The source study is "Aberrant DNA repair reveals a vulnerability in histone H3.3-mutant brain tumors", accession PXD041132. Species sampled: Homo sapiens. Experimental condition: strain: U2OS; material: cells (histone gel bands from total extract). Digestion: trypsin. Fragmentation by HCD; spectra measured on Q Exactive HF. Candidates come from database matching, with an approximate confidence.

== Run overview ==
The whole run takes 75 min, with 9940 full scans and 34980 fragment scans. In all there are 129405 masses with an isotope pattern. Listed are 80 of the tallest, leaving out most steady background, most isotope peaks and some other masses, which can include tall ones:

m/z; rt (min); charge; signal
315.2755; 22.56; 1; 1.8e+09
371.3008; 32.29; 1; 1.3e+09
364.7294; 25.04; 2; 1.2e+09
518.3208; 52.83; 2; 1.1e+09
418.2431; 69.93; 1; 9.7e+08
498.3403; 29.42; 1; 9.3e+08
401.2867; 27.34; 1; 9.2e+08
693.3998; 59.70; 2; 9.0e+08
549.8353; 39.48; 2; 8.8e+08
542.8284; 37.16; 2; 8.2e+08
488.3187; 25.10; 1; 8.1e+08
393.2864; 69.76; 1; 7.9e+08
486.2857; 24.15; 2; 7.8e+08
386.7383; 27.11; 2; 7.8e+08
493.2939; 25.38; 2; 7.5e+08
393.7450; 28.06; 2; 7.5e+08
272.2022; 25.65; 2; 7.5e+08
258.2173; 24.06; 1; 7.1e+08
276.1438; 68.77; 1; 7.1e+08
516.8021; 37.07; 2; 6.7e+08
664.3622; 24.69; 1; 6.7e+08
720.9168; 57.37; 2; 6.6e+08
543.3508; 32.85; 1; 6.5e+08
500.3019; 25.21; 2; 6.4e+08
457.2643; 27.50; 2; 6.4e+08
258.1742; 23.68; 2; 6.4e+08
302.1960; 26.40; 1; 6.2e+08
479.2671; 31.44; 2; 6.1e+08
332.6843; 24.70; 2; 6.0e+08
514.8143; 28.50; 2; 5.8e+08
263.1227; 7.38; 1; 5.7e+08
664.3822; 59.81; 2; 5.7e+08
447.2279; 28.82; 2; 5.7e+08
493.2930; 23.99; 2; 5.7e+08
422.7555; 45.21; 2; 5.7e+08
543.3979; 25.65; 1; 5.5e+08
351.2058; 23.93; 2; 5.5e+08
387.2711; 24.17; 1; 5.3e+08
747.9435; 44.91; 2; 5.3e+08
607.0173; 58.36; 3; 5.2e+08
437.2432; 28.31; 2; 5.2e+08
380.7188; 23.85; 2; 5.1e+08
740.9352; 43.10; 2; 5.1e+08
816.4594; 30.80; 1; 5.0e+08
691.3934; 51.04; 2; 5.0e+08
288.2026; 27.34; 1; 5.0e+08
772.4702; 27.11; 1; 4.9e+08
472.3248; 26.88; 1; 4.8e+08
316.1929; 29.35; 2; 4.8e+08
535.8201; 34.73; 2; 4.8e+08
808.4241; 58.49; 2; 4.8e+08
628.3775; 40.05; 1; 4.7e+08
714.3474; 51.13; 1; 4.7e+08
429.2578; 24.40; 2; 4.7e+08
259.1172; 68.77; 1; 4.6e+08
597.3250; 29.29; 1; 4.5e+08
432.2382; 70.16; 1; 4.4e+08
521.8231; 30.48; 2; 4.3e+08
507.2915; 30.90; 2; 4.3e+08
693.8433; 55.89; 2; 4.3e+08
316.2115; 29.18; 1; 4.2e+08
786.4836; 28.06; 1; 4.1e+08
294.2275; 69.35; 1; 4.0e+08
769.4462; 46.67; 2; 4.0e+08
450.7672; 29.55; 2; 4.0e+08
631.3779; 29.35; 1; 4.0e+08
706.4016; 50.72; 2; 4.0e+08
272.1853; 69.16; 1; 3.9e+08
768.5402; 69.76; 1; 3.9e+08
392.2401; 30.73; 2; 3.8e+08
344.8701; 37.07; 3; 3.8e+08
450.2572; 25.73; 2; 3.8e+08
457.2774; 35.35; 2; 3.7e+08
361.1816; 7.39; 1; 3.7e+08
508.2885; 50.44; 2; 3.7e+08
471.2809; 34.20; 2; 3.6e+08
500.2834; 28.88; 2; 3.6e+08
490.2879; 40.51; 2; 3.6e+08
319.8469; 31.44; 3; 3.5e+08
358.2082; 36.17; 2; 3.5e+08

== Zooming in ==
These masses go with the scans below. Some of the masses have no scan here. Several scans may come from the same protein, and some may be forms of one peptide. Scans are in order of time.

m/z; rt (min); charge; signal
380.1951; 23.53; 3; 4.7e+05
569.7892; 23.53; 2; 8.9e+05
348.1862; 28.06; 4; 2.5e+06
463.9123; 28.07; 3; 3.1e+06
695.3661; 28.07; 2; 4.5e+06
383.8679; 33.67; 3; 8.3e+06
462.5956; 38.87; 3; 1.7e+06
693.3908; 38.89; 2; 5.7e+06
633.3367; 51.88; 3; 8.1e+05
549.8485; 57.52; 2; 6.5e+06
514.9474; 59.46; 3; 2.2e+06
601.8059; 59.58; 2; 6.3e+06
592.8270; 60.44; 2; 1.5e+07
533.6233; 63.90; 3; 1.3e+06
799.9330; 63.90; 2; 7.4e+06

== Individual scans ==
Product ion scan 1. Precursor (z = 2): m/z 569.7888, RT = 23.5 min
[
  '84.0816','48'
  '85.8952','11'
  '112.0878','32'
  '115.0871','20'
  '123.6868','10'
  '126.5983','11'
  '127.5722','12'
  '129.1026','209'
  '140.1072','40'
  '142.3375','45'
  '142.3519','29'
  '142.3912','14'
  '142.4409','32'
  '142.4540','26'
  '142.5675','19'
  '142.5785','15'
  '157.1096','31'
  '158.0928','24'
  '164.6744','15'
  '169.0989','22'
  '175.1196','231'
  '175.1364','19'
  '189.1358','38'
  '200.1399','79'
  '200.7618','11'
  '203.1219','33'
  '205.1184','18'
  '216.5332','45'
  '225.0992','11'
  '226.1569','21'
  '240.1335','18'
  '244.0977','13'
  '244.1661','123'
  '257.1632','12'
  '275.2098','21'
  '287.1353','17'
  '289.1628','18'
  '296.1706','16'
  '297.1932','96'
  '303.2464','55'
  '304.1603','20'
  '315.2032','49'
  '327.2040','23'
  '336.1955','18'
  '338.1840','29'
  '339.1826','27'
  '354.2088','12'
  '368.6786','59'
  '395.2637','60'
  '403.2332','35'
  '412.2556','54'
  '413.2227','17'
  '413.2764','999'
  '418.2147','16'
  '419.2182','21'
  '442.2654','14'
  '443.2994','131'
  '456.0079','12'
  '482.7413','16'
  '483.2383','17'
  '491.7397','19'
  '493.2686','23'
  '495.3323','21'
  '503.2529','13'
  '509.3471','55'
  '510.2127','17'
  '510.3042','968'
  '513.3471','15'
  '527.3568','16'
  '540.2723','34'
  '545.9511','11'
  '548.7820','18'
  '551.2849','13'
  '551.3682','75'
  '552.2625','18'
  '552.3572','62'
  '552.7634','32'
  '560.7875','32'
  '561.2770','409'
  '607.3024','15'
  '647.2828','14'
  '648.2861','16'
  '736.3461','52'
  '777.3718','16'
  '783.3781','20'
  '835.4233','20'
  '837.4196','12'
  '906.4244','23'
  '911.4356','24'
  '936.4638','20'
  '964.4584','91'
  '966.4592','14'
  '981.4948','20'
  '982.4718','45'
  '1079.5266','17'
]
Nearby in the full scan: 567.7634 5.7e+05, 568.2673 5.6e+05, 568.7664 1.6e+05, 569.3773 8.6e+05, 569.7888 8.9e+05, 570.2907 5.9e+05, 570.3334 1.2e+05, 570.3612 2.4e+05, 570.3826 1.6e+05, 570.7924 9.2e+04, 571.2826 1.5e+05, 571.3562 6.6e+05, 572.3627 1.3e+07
Fragment ions: 175.12: y1 +R, 304.16: y2 +E, 403.23: y3 +V, 783.38: y6 +HNE, 911.44: y7 +Q, 982.47: y8 +A, 491.74: y8^2+, 493.27: b4, 607.30: b5 +N, 736.35: b6 +E, 368.68: b6^2+, 835.42: b7 +V, 418.21: b7^2+, 964.46: b8 +E, 482.74: b8^2+, 157.11: y1-H2O, 158.09: y1-NH3, 287.14: y2-NH3, 339.18: b3-NH3, 936.46: a8, 560.79: parent-H2O^2+, 561.28: parent-NH3^2+, 112.09: imm R-NH3, 483.24: b8^2+ isotope
Candidate sequences:
* RAQHNEVER: 0.99
From: Upstream stimulatory factor 1 (USF1, P22415) (or a close relative)

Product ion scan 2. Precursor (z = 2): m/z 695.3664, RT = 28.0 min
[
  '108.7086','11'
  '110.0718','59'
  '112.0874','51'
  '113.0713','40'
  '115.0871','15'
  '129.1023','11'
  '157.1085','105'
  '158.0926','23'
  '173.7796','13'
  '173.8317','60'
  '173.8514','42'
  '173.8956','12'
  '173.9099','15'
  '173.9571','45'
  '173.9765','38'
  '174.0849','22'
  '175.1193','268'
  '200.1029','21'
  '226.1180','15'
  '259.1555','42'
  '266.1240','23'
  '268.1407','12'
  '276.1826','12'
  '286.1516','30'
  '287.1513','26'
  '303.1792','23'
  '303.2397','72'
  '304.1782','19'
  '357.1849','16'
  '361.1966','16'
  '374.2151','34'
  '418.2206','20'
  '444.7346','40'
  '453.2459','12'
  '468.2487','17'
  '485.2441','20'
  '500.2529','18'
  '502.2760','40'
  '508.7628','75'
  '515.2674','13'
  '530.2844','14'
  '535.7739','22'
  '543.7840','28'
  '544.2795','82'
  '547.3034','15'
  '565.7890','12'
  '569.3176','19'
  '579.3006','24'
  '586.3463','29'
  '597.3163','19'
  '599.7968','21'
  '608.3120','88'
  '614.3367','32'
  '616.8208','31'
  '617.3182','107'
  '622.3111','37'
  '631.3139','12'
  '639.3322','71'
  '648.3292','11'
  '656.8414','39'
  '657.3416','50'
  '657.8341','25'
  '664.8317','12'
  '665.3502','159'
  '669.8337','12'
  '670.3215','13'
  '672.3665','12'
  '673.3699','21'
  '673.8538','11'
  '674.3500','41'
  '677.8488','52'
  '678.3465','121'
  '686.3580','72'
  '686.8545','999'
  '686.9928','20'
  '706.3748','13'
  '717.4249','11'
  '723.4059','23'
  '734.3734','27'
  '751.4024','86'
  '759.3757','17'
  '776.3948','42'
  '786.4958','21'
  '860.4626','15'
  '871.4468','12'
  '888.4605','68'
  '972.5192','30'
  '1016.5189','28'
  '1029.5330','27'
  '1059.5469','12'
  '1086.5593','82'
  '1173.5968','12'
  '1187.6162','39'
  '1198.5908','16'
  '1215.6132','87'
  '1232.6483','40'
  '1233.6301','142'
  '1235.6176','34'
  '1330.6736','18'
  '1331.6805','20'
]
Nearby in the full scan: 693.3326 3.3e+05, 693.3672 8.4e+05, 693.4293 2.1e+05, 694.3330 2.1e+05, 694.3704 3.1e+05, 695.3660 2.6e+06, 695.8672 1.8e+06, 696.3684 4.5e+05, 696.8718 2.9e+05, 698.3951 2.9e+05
Fragment ions: 175.12: y1 +R, 303.18: y2 +Q, 374.22: y3 +A, 502.28: y4 +Q, 639.33: y5 +H, 776.39: y6 +H, 972.52: y8 +PV, 1029.53: y9 +G, 1086.56: y10 +G, 543.78: y10^2+, 1233.63: y11 +F, 617.32: y11^2+, 304.18: b2 +RF, 361.20: b3 +G, 418.22: b4 +G, 515.27: b5 +P, 614.34: b6 +V, 751.40: b7 +H, 888.46: b8 +H, 444.73: b8^2+, 1016.52: b9 +Q, 508.76: b9^2+, 544.28: b10^2+ +A, 1215.61: b11 +Q, 608.31: b11^2+, 157.11: y1-H2O, 158.09: y1-NH3, 286.15: y2-NH3, 357.18: y3-NH3, 485.24: y4-NH3, 622.31: y5-NH3, 759.38: y6-NH3, 287.15: b2-NH3, 597.32: b6-NH3, 734.37: b7-NH3, 871.45: b8-NH3, 500.25: b9-NH3^2+, 535.77: b10-NH3^2+, 1198.59: b11-NH3, 599.80: b11-NH3^2+, 276.18: a2, 586.35: a6, 723.41: a7, 860.46: a8, 1187.62: a11, 686.36: parent-H2O^2+, 686.85: parent-NH3^2+, 200.10: int QA, 266.12: int HQ, 110.07: imm H, 112.09: imm R-NH3
Candidate sequences:
* RFGGPVHHQAQR: 0.99
From: ELAV-like protein 1 (ELAVL1, Q15717)

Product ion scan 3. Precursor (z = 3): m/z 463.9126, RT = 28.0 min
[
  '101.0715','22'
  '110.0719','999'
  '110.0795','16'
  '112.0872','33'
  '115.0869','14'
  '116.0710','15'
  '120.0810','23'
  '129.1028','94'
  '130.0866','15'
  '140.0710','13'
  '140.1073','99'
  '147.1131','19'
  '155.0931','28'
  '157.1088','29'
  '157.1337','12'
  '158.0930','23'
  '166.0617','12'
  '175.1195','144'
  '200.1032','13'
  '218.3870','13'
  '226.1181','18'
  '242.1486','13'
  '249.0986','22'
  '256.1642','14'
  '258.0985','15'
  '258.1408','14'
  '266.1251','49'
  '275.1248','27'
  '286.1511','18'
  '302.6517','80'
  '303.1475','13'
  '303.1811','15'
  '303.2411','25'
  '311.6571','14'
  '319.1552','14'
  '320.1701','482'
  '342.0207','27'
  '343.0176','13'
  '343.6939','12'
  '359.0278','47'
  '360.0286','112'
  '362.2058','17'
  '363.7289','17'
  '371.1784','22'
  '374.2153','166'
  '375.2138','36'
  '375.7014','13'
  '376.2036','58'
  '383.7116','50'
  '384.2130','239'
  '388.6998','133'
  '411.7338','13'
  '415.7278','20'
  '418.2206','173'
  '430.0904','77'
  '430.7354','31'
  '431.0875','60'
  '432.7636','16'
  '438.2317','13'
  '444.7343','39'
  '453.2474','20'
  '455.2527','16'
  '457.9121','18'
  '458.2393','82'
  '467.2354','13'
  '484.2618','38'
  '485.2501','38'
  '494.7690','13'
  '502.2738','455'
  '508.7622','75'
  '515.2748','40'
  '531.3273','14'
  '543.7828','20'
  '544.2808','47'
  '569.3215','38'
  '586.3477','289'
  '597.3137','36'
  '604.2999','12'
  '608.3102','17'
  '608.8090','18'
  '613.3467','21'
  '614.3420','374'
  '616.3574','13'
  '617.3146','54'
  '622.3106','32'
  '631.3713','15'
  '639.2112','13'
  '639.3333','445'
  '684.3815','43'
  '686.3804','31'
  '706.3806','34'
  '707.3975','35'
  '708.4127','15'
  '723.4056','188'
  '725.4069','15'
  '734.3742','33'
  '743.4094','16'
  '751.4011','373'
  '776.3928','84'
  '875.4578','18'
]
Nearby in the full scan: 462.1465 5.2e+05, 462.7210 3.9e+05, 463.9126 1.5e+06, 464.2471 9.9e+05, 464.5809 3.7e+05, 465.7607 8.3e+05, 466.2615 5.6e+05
The same neutral mass as scan 2, in a different charge state and at about the same time. The peaks in common include scan 2's y1, y2, y3, y4, y5, y6, y10^2+ and y11^2+.
Fragment ions: 175.12: y1 +R, 303.18: y2 +Q, 374.22: y3 +A, 502.27: y4 +Q, 639.33: y5 +H, 320.17: y5^2+, 776.39: y6 +H, 388.70: y6^2+, 875.46: y7 +V, 438.23: y7^2+, 543.78: y10^2+ +GGP, 617.31: y11^2+ +F, 418.22: b4, 515.27: b5 +P, 258.14: b5^2+, 614.34: b6 +V, 751.40: b7 +H, 376.20: b7^2+, 444.73: b8^2+ +H, 508.76: b9^2+ +Q, 544.28: b10^2+ +A, 608.31: b11^2+ +Q, 157.11: y1-H2O, 158.09: y1-NH3, 286.15: y2-NH3, 484.26: y4-H2O, 485.25: y4-NH3, 622.31: y5-NH3, 311.66: y5-NH3^2+, 608.81: y11-NH3^2+, 597.31: b6-NH3, 734.37: b7-NH3, 586.35: a6, 723.41: a7, 457.91: parent-H2O^3+, 458.24: parent-NH3^3+, 200.10: int QA, 266.13: int HQ, 275.12: int HH, 101.07: imm Q, 110.07: imm H, 112.09: imm R-NH3, 120.08: imm F
Candidate sequences:
* RFGGPVHHQAQR: 0.99
From: ELAV-like protein 1 (ELAVL1, Q15717)

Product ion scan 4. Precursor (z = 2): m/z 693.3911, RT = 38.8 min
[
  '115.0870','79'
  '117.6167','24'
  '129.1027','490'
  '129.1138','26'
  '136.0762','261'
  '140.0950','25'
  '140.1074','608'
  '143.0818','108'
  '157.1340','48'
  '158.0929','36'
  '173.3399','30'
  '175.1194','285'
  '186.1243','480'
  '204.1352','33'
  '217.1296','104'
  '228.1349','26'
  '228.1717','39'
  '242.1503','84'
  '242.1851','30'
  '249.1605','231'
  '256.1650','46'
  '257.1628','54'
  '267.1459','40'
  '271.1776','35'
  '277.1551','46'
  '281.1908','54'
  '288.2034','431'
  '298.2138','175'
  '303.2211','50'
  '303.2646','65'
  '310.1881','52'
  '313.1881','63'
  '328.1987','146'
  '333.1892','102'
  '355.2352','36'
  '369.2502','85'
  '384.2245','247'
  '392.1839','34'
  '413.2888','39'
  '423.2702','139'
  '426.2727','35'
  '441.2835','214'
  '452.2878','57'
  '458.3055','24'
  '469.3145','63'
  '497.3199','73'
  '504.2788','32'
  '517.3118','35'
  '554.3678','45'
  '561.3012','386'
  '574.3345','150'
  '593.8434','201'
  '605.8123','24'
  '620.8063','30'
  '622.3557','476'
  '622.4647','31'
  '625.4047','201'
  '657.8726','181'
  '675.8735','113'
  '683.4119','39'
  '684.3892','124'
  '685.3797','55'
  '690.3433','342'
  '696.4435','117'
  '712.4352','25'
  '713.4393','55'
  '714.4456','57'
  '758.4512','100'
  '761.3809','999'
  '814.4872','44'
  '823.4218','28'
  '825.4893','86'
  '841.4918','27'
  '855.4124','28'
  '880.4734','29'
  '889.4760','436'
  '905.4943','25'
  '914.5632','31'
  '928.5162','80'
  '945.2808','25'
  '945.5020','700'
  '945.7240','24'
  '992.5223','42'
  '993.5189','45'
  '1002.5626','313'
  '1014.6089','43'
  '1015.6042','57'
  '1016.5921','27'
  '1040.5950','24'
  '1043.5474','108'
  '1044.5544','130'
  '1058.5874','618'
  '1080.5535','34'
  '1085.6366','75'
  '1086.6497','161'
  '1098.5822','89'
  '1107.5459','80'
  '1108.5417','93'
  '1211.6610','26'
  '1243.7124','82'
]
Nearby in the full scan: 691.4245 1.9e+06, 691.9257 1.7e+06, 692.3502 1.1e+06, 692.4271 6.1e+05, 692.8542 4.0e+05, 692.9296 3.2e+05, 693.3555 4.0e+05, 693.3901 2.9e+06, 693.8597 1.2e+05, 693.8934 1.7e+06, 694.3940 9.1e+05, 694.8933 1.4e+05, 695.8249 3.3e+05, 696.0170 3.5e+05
Fragment ions: 175.12: y1 +R, 288.20: y2 +I, 504.28: y4 +SE, 561.30: y5 +G, 690.34: y6 +E, 761.38: y7 +A, 945.50: y8 +K(prop), 1058.59: y9 +L, 593.84: y10^2+ +K, 1243.71: y11 +G, 622.36: y11^2+, 657.87: y12^2+ +A, 143.08: b2 +AA, 328.20: b4 +GK, 441.28: b5 +L, 625.40: b6 +K(prop), 696.44: b7 +A, 825.49: b8 +E, 1098.58: b11 +GSE, 1211.66: b12 +I, 158.09: y1-NH3, 271.18: y2-NH3, 310.19: b4-H2O, 423.27: b5-H2O, 115.09: a2, 413.29: a5, 684.39: parent-H2O^2+, 186.12: int GK, 228.17: int K(prop)A-CO, 242.19: int KL, 256.17: int K(prop)A, 257.16: int AGK, 298.21: int LK(prop), 369.25: int LK(prop)A, 129.11: imm R
Candidate sequences:
* AAGKLK(prop)AEGSEIR: 0.90
From: Protein disulfide-isomerase (P4HB, P07237)

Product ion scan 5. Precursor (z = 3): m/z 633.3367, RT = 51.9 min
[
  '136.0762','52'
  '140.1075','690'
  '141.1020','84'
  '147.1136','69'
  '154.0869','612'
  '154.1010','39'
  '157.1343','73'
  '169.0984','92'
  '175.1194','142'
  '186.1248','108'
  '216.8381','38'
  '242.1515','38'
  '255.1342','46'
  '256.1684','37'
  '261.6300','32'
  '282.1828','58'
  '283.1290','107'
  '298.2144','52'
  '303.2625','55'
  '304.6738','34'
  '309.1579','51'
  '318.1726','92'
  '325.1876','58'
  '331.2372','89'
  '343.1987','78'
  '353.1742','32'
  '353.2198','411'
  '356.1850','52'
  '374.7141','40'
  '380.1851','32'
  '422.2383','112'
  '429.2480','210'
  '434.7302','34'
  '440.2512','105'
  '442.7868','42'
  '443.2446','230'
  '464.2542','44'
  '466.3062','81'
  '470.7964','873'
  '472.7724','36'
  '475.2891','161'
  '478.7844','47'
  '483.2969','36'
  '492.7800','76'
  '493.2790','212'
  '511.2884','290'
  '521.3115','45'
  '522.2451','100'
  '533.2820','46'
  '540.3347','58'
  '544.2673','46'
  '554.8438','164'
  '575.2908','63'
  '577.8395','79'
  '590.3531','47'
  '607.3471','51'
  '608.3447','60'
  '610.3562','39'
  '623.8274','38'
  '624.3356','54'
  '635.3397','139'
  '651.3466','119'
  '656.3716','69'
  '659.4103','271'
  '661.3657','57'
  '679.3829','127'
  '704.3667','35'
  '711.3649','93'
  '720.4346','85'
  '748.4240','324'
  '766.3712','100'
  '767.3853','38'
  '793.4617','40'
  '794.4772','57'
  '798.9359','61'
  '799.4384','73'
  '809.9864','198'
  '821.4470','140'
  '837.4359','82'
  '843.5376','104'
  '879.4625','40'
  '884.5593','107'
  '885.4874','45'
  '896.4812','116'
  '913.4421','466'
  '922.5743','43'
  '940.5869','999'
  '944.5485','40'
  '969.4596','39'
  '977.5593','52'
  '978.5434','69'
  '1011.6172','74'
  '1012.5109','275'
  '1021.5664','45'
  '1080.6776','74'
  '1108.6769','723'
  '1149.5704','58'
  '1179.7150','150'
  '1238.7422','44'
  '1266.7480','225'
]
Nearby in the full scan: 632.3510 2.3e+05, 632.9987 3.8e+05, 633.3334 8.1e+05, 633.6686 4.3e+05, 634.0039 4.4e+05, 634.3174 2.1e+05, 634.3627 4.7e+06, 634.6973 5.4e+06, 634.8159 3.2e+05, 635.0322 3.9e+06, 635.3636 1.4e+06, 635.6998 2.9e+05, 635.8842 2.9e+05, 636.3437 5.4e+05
Fragment ions: 175.12: y1 +R, 651.35: y4 +EYK(prop), 766.37: y5 +D, 913.44: y6 +F, 1012.51: y7 +V, 1149.57: y8 +H, 575.29: y8^2+, 261.63: b4^2+, 635.34: b5 +L, 318.17: b5^2+, 748.42: b6 +L, 374.71: b6^2+, 885.49: b7 +H, 443.24: b7^2+, 492.78: b8^2+ +V, 623.83: b10^2+ +FD, 434.73: b7-NH3^2+, 607.35: a5, 136.08: imm Y, 493.28: b8^2+ isotope, 608.34: a5 isotope
Candidate sequences:
* NRNHLLHVFDEYK(prop)R via the M+1 peak: 0.90
From: Annexin A4 (ANXA4, P09525)

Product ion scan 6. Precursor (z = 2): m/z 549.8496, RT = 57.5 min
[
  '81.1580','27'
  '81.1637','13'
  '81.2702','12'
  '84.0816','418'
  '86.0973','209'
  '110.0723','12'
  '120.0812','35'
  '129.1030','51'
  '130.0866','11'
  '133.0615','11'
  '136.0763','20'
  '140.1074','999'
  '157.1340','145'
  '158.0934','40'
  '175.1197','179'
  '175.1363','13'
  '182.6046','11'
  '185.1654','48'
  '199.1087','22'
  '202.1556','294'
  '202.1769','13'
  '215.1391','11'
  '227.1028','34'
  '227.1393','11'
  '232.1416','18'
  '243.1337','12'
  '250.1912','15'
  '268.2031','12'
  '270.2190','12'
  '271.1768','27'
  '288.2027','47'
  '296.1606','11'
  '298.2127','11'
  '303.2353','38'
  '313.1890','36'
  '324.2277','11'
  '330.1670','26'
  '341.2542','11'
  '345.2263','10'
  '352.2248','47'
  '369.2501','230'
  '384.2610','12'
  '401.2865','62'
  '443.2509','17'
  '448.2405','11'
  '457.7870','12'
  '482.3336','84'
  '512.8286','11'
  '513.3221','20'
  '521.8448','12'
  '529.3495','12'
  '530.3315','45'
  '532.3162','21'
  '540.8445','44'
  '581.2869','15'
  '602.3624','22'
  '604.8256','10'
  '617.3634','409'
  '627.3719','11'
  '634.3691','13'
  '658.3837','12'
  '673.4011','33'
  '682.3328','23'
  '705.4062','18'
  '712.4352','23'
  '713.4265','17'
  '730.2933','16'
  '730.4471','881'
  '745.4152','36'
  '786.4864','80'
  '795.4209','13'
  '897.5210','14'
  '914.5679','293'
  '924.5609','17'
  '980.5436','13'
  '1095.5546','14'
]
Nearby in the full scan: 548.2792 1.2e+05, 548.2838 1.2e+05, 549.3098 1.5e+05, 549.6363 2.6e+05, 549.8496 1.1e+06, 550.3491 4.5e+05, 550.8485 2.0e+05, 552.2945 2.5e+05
Fragment ions: 175.12: y1 +R, 288.20: y2 +L, 401.29: y3 +L, 530.33: y4 +E, 617.36: y5 +S, 730.45: y6 +L, 914.57: y7 +K(prop), 457.79: y7^2+, 369.25: b2 +K(prop)K(prop), 482.33: b3 +L, 158.09: y1-NH3, 271.18: y2-NH3, 384.26: y3-NH3, 712.44: y6-H2O, 713.43: y6-NH3, 352.22: b2-NH3, 157.13: a1, 341.25: a2, 540.84: parent-H2O^2+, 215.14: int EL-CO, 243.13: int EL, 270.22: int K(prop)L-CO, 298.21: int K(prop)L, 330.17: int LSE, 443.25: int LSEL, 86.10: imm L/I
Candidate sequences:
* K(prop)K(prop)LSELLR: 0.90
From: Heat shock protein HSP 90-alpha (HSP90AA1, P07900)

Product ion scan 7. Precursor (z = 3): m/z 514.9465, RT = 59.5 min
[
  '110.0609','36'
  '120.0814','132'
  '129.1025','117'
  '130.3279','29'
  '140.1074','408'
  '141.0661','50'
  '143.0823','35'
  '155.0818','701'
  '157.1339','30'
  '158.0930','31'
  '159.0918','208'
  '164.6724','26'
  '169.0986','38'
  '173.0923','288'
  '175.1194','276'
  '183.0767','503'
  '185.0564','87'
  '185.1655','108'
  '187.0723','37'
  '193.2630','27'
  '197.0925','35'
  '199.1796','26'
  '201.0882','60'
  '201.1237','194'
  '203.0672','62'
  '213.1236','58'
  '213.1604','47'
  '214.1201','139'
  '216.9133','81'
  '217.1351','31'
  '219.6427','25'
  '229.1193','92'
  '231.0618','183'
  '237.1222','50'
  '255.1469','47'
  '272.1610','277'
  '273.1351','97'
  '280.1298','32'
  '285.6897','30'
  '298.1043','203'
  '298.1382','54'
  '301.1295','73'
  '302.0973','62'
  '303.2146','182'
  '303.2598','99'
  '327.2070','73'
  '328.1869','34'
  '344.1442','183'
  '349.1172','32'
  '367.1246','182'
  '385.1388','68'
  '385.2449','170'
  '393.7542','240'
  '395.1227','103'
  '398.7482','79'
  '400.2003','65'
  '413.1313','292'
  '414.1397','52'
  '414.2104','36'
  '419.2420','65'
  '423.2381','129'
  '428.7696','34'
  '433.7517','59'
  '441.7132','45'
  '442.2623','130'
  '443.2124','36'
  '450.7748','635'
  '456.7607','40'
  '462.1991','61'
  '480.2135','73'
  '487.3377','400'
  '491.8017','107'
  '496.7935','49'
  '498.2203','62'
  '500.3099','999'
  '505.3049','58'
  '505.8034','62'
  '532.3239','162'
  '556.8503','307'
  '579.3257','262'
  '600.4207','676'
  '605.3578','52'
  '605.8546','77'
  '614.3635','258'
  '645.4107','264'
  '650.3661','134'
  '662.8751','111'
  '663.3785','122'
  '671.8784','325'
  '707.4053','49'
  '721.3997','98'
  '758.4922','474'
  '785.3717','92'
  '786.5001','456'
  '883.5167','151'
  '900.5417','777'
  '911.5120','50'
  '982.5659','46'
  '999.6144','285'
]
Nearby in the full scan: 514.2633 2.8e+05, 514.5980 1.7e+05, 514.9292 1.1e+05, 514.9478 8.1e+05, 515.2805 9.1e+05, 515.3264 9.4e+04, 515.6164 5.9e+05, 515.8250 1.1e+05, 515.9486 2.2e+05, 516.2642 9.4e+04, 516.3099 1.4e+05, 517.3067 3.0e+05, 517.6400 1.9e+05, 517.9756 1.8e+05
Fragment ions: 175.12: y1 +R, 303.21: y2 +K, 487.34: y3 +K(prop), 600.42: y4 +L, 786.50: y5 +W, 393.75: y5^2+, 900.54: y6 +N, 450.77: y6^2+, 999.61: y7 +V, 500.31: y7^2+, 556.85: y8^2+ +I, 614.36: y9^2+ +D, 671.88: y10^2+ +D, 707.41: y11^2+ +A, 201.09: b2 +EA, 158.09: y1-NH3, 385.24: y5-NH3^2+, 883.52: y6-NH3, 442.26: y6-NH3^2+, 491.80: y7-NH3^2+, 605.36: y9-H2O^2+, 605.85: y9-NH3^2+, 662.88: y10-H2O^2+, 183.08: b2-H2O, 298.10: b3-H2O, 413.13: b4-H2O, 173.09: a2, 185.17: int IV-CO, 187.07: int AD, 201.12: int DI-CO, 203.07: int DD-CO, 213.16: int IV, 214.12: int VN, 229.12: int DI, 231.06: int DD, 273.14: int NW-CO, 301.13: int NW, 302.10: int ADD, 328.19: int DIV, 344.14: int DDI, 400.20: int VNW, 443.21: int DDIV, 159.09: imm W, 663.38: y10-H2O^2+ isotope
Candidate sequences:
* EADDIVNWLK(prop)KR: 0.90
From: Protein disulfide-isomerase (P4HB, P07237)

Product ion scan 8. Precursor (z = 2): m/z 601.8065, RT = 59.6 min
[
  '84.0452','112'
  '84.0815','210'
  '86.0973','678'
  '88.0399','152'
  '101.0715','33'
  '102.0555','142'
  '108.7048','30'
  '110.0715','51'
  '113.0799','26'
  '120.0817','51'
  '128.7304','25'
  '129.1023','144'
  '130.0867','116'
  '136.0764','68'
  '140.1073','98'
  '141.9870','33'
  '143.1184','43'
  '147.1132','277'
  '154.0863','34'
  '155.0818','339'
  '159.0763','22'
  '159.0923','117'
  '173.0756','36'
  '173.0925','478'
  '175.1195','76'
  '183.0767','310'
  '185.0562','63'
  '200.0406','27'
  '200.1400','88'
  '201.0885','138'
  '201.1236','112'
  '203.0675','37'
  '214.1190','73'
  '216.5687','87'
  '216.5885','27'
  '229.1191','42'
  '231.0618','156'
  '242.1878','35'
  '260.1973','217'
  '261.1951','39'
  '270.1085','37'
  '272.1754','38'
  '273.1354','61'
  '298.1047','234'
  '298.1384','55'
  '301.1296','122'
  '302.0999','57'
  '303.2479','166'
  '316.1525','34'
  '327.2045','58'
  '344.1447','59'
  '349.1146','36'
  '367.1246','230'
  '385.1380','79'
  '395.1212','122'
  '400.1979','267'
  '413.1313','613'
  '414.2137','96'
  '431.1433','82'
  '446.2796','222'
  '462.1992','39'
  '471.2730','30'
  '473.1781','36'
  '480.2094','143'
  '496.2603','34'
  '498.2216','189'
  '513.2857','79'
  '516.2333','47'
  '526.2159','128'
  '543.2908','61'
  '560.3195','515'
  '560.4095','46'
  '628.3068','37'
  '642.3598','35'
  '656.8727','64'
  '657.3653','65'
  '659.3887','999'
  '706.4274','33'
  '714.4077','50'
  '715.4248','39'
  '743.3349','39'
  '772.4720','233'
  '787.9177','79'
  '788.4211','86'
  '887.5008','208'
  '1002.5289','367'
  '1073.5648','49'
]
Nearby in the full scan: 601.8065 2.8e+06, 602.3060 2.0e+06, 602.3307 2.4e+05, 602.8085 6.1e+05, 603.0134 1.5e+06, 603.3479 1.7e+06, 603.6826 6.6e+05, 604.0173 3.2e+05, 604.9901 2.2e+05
Against scan 7, the neutral mass is about 340.22 Da lighter. Recurring here: that scan's b2. Shifted by that mass: scan 7's y3 to 147.11 (y1 here), y4 to 260.20 (y2 here), y5 to 446.28 (y3 here), y6 to 560.32 (y4 here), y7 to 659.39 (y5 here).
Fragment ions: 147.11: y1 +K, 260.20: y2 +L, 446.28: y3 +W, 560.32: y4 +N, 659.39: y5 +V, 772.47: y6 +I, 887.50: y7 +D, 1002.53: y8 +D, 1073.56: y9 +A, 201.09: b2 +EA, 431.14: b4 +DD, 129.10: y1-H2O, 130.09: y1-NH3, 242.19: y2-H2O, 543.29: y4-NH3, 642.36: y5-NH3, 183.08: b2-H2O, 298.10: b3-H2O, 413.13: b4-H2O, 526.22: b5-H2O, 102.06: a1, 173.09: a2, 201.12: int DI-CO, 203.07: int DD-CO, 214.12: int VN, 229.12: int DI, 231.06: int DD, 273.14: int NW-CO, 301.13: int NW, 302.10: int ADD, 327.20: int IVN, 344.14: int DDI, 400.20: int VNW, 414.21: int NWL, 513.29: int IVNW, 84.05: imm E-H2O, 84.08: imm K-NH3, 86.10: imm L/I, 88.04: imm D, 159.09: imm W
Candidate sequences:
* EADDIVNWLK: 0.99
From: Protein disulfide-isomerase (P4HB, P07237)

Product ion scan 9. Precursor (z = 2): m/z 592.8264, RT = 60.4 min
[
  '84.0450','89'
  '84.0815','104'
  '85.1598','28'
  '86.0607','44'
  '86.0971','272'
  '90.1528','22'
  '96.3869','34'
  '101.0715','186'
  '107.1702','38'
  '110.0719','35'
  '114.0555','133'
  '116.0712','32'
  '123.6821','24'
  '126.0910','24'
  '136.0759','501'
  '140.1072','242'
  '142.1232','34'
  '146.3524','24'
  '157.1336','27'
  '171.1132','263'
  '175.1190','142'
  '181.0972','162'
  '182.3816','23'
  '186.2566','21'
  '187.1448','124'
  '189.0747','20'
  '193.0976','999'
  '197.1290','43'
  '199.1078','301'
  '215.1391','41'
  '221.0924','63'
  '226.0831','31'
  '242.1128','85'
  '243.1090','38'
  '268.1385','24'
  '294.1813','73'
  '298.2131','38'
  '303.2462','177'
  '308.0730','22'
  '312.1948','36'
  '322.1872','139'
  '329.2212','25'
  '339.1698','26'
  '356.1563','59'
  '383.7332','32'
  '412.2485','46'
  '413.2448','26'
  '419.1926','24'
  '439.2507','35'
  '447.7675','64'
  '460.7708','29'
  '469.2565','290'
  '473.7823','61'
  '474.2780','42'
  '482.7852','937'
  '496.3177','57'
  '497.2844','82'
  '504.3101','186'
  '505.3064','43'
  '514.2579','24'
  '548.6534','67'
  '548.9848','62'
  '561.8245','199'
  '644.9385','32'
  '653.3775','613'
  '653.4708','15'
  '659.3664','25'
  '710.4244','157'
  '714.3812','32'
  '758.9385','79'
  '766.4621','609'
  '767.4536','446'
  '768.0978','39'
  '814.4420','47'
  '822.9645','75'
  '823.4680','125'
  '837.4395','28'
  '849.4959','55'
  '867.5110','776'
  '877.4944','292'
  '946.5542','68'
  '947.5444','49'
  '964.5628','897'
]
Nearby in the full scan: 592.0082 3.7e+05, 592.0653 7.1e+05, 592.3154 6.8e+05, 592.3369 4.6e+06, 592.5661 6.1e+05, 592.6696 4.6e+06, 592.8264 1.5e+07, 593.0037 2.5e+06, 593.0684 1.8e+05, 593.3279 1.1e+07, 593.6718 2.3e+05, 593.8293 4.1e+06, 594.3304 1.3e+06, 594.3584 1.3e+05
Fragment ions: 175.12: y1 +R, 322.19: y2 +F, 469.26: y3 +F, 653.38: y4 +K(prop), 766.46: y5 +I, 383.73: y5^2+, 867.51: y6 +T, 964.56: y7 +P, 482.79: y7^2+, 221.09: b2 +GY, 419.19: b4 +PT, 849.50: y6-H2O, 946.55: y7-H2O, 947.54: y7-NH3, 473.78: y7-H2O^2+, 193.10: a2, 171.11: int PT-CO, 181.10: int PT-H2O, 187.14: int TI-CO, 197.13: int TI-H2O, 199.11: int PT, 215.14: int TI, 294.18: int PTI-H2O, 298.21: int IK(prop), 312.19: int PTI, 86.10: imm L/I, 136.08: imm Y
Candidate sequences:
* GYPTIK(prop)FFR: 0.90
From: Protein disulfide-isomerase (P4HB, P07237)

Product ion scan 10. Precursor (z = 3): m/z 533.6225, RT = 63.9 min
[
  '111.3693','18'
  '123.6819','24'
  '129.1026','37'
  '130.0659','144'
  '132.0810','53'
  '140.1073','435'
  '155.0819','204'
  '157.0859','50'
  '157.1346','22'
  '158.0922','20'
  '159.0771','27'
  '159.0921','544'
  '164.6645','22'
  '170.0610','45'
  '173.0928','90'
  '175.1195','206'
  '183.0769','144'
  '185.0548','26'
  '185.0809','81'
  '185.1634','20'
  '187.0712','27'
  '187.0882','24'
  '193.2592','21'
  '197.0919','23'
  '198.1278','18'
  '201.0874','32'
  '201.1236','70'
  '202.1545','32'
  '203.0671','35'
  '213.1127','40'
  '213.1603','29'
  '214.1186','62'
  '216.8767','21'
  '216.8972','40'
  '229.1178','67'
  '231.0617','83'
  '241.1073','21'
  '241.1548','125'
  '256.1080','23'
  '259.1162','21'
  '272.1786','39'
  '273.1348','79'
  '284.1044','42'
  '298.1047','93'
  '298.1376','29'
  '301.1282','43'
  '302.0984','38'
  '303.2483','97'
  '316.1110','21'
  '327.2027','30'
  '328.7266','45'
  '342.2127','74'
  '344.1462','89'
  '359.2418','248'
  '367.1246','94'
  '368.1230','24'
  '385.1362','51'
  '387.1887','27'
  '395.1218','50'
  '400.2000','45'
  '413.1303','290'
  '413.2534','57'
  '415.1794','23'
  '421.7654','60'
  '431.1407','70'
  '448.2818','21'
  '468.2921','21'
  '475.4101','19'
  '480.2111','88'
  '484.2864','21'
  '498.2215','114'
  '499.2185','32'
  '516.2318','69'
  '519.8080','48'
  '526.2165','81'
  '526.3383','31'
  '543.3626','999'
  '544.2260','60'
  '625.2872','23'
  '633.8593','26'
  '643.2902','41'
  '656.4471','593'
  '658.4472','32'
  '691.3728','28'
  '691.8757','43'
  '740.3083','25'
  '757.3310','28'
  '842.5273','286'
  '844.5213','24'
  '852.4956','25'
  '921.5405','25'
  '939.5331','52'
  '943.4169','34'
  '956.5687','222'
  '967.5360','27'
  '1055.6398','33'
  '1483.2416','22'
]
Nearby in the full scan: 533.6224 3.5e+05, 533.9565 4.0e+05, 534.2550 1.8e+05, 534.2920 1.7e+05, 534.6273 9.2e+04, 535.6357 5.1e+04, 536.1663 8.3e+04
Relative to scan 7, this peptide measures about 56.03 Da heavier. The peaks in common include that scan's b2 and y1. Moved by the same mass, divided by the ion's charge: scan 7's y2 to 359.24, y3 to 543.36, y4 to 656.45, y5 to 842.53, y5^2+ to 421.77.
Fragment ions: 175.12: y1 +R, 359.24: y2 +K(prop), 543.36: y3 +K(prop), 656.45: y4 +L, 328.73: y4^2+, 842.53: y5 +W, 421.77: y5^2+, 956.57: y6 +N, 1055.64: y7 +V, 201.09: b2 +EA, 316.11: b3 +D, 431.14: b4 +D, 544.23: b5 +I, 643.29: b6 +V, 757.33: b7 +N, 943.42: b8 +W, 158.09: y1-NH3, 342.21: y2-NH3, 526.34: y3-NH3, 413.25: y5-NH3^2+, 939.53: y6-NH3, 519.81: y7-NH3^2+, 633.86: y9-NH3^2+, 691.37: y10-NH3^2+, 183.08: b2-H2O, 298.10: b3-H2O, 413.13: b4-H2O, 526.22: b5-H2O, 625.29: b6-H2O, 740.31: b7-NH3, 173.09: a2, 516.23: a5, 159.08: int AD-CO, 185.16: int IV-CO, 187.07: int AD, 201.12: int DI-CO, 203.07: int DD-CO, 213.16: int IV, 214.12: int VN, 229.12: int DI, 231.06: int DD, 273.13: int NW-CO, 301.13: int NW, 302.10: int ADD, 327.20: int IVN, 344.15: int DDI, 400.20: int VNW, 159.09: imm W, 691.88: y10-NH3^2+ isotope
Candidate sequences:
* EADDIVNWLK(prop)K(prop)R: 0.90
From: Protein disulfide-isomerase (P4HB, P07237)

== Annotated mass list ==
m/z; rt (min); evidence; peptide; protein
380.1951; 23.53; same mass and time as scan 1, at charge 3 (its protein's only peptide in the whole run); RAQHNEVER; USF1 (or a close relative) (rests on one peptide)
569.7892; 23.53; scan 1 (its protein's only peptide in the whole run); RAQHNEVER; USF1 (or a close relative) (rests on one peptide)
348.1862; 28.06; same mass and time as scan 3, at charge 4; RFGGPVHHQAQR; ELAVL1
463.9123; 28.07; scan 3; RFGGPVHHQAQR; ELAVL1
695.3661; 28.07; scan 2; RFGGPVHHQAQR; ELAVL1
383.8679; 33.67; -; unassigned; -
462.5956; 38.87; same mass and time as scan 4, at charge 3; AAGKLK(prop)AEGSEIR; P4HB
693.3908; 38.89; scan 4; AAGKLK(prop)AEGSEIR; P4HB
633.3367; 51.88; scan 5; NRNHLLHVFDEYK(prop)R via the M+1 peak; ANXA4
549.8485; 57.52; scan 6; K(prop)K(prop)LSELLR; HSP90AA1
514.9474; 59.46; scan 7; EADDIVNWLK(prop)KR; P4HB
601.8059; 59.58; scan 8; EADDIVNWLK; P4HB
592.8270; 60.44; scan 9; GYPTIK(prop)FFR; P4HB
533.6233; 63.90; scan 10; EADDIVNWLK(prop)K(prop)R; P4HB
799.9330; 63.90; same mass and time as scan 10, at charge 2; EADDIVNWLK(prop)K(prop)R; P4HB

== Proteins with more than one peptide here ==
- Scans 4, 7, 8, 9 and 10: 4 peptides of Protein disulfide-isomerase (P4HB, P07237). These scans cover residues 66-78, 98-106 and 121-132 of its 508 residues.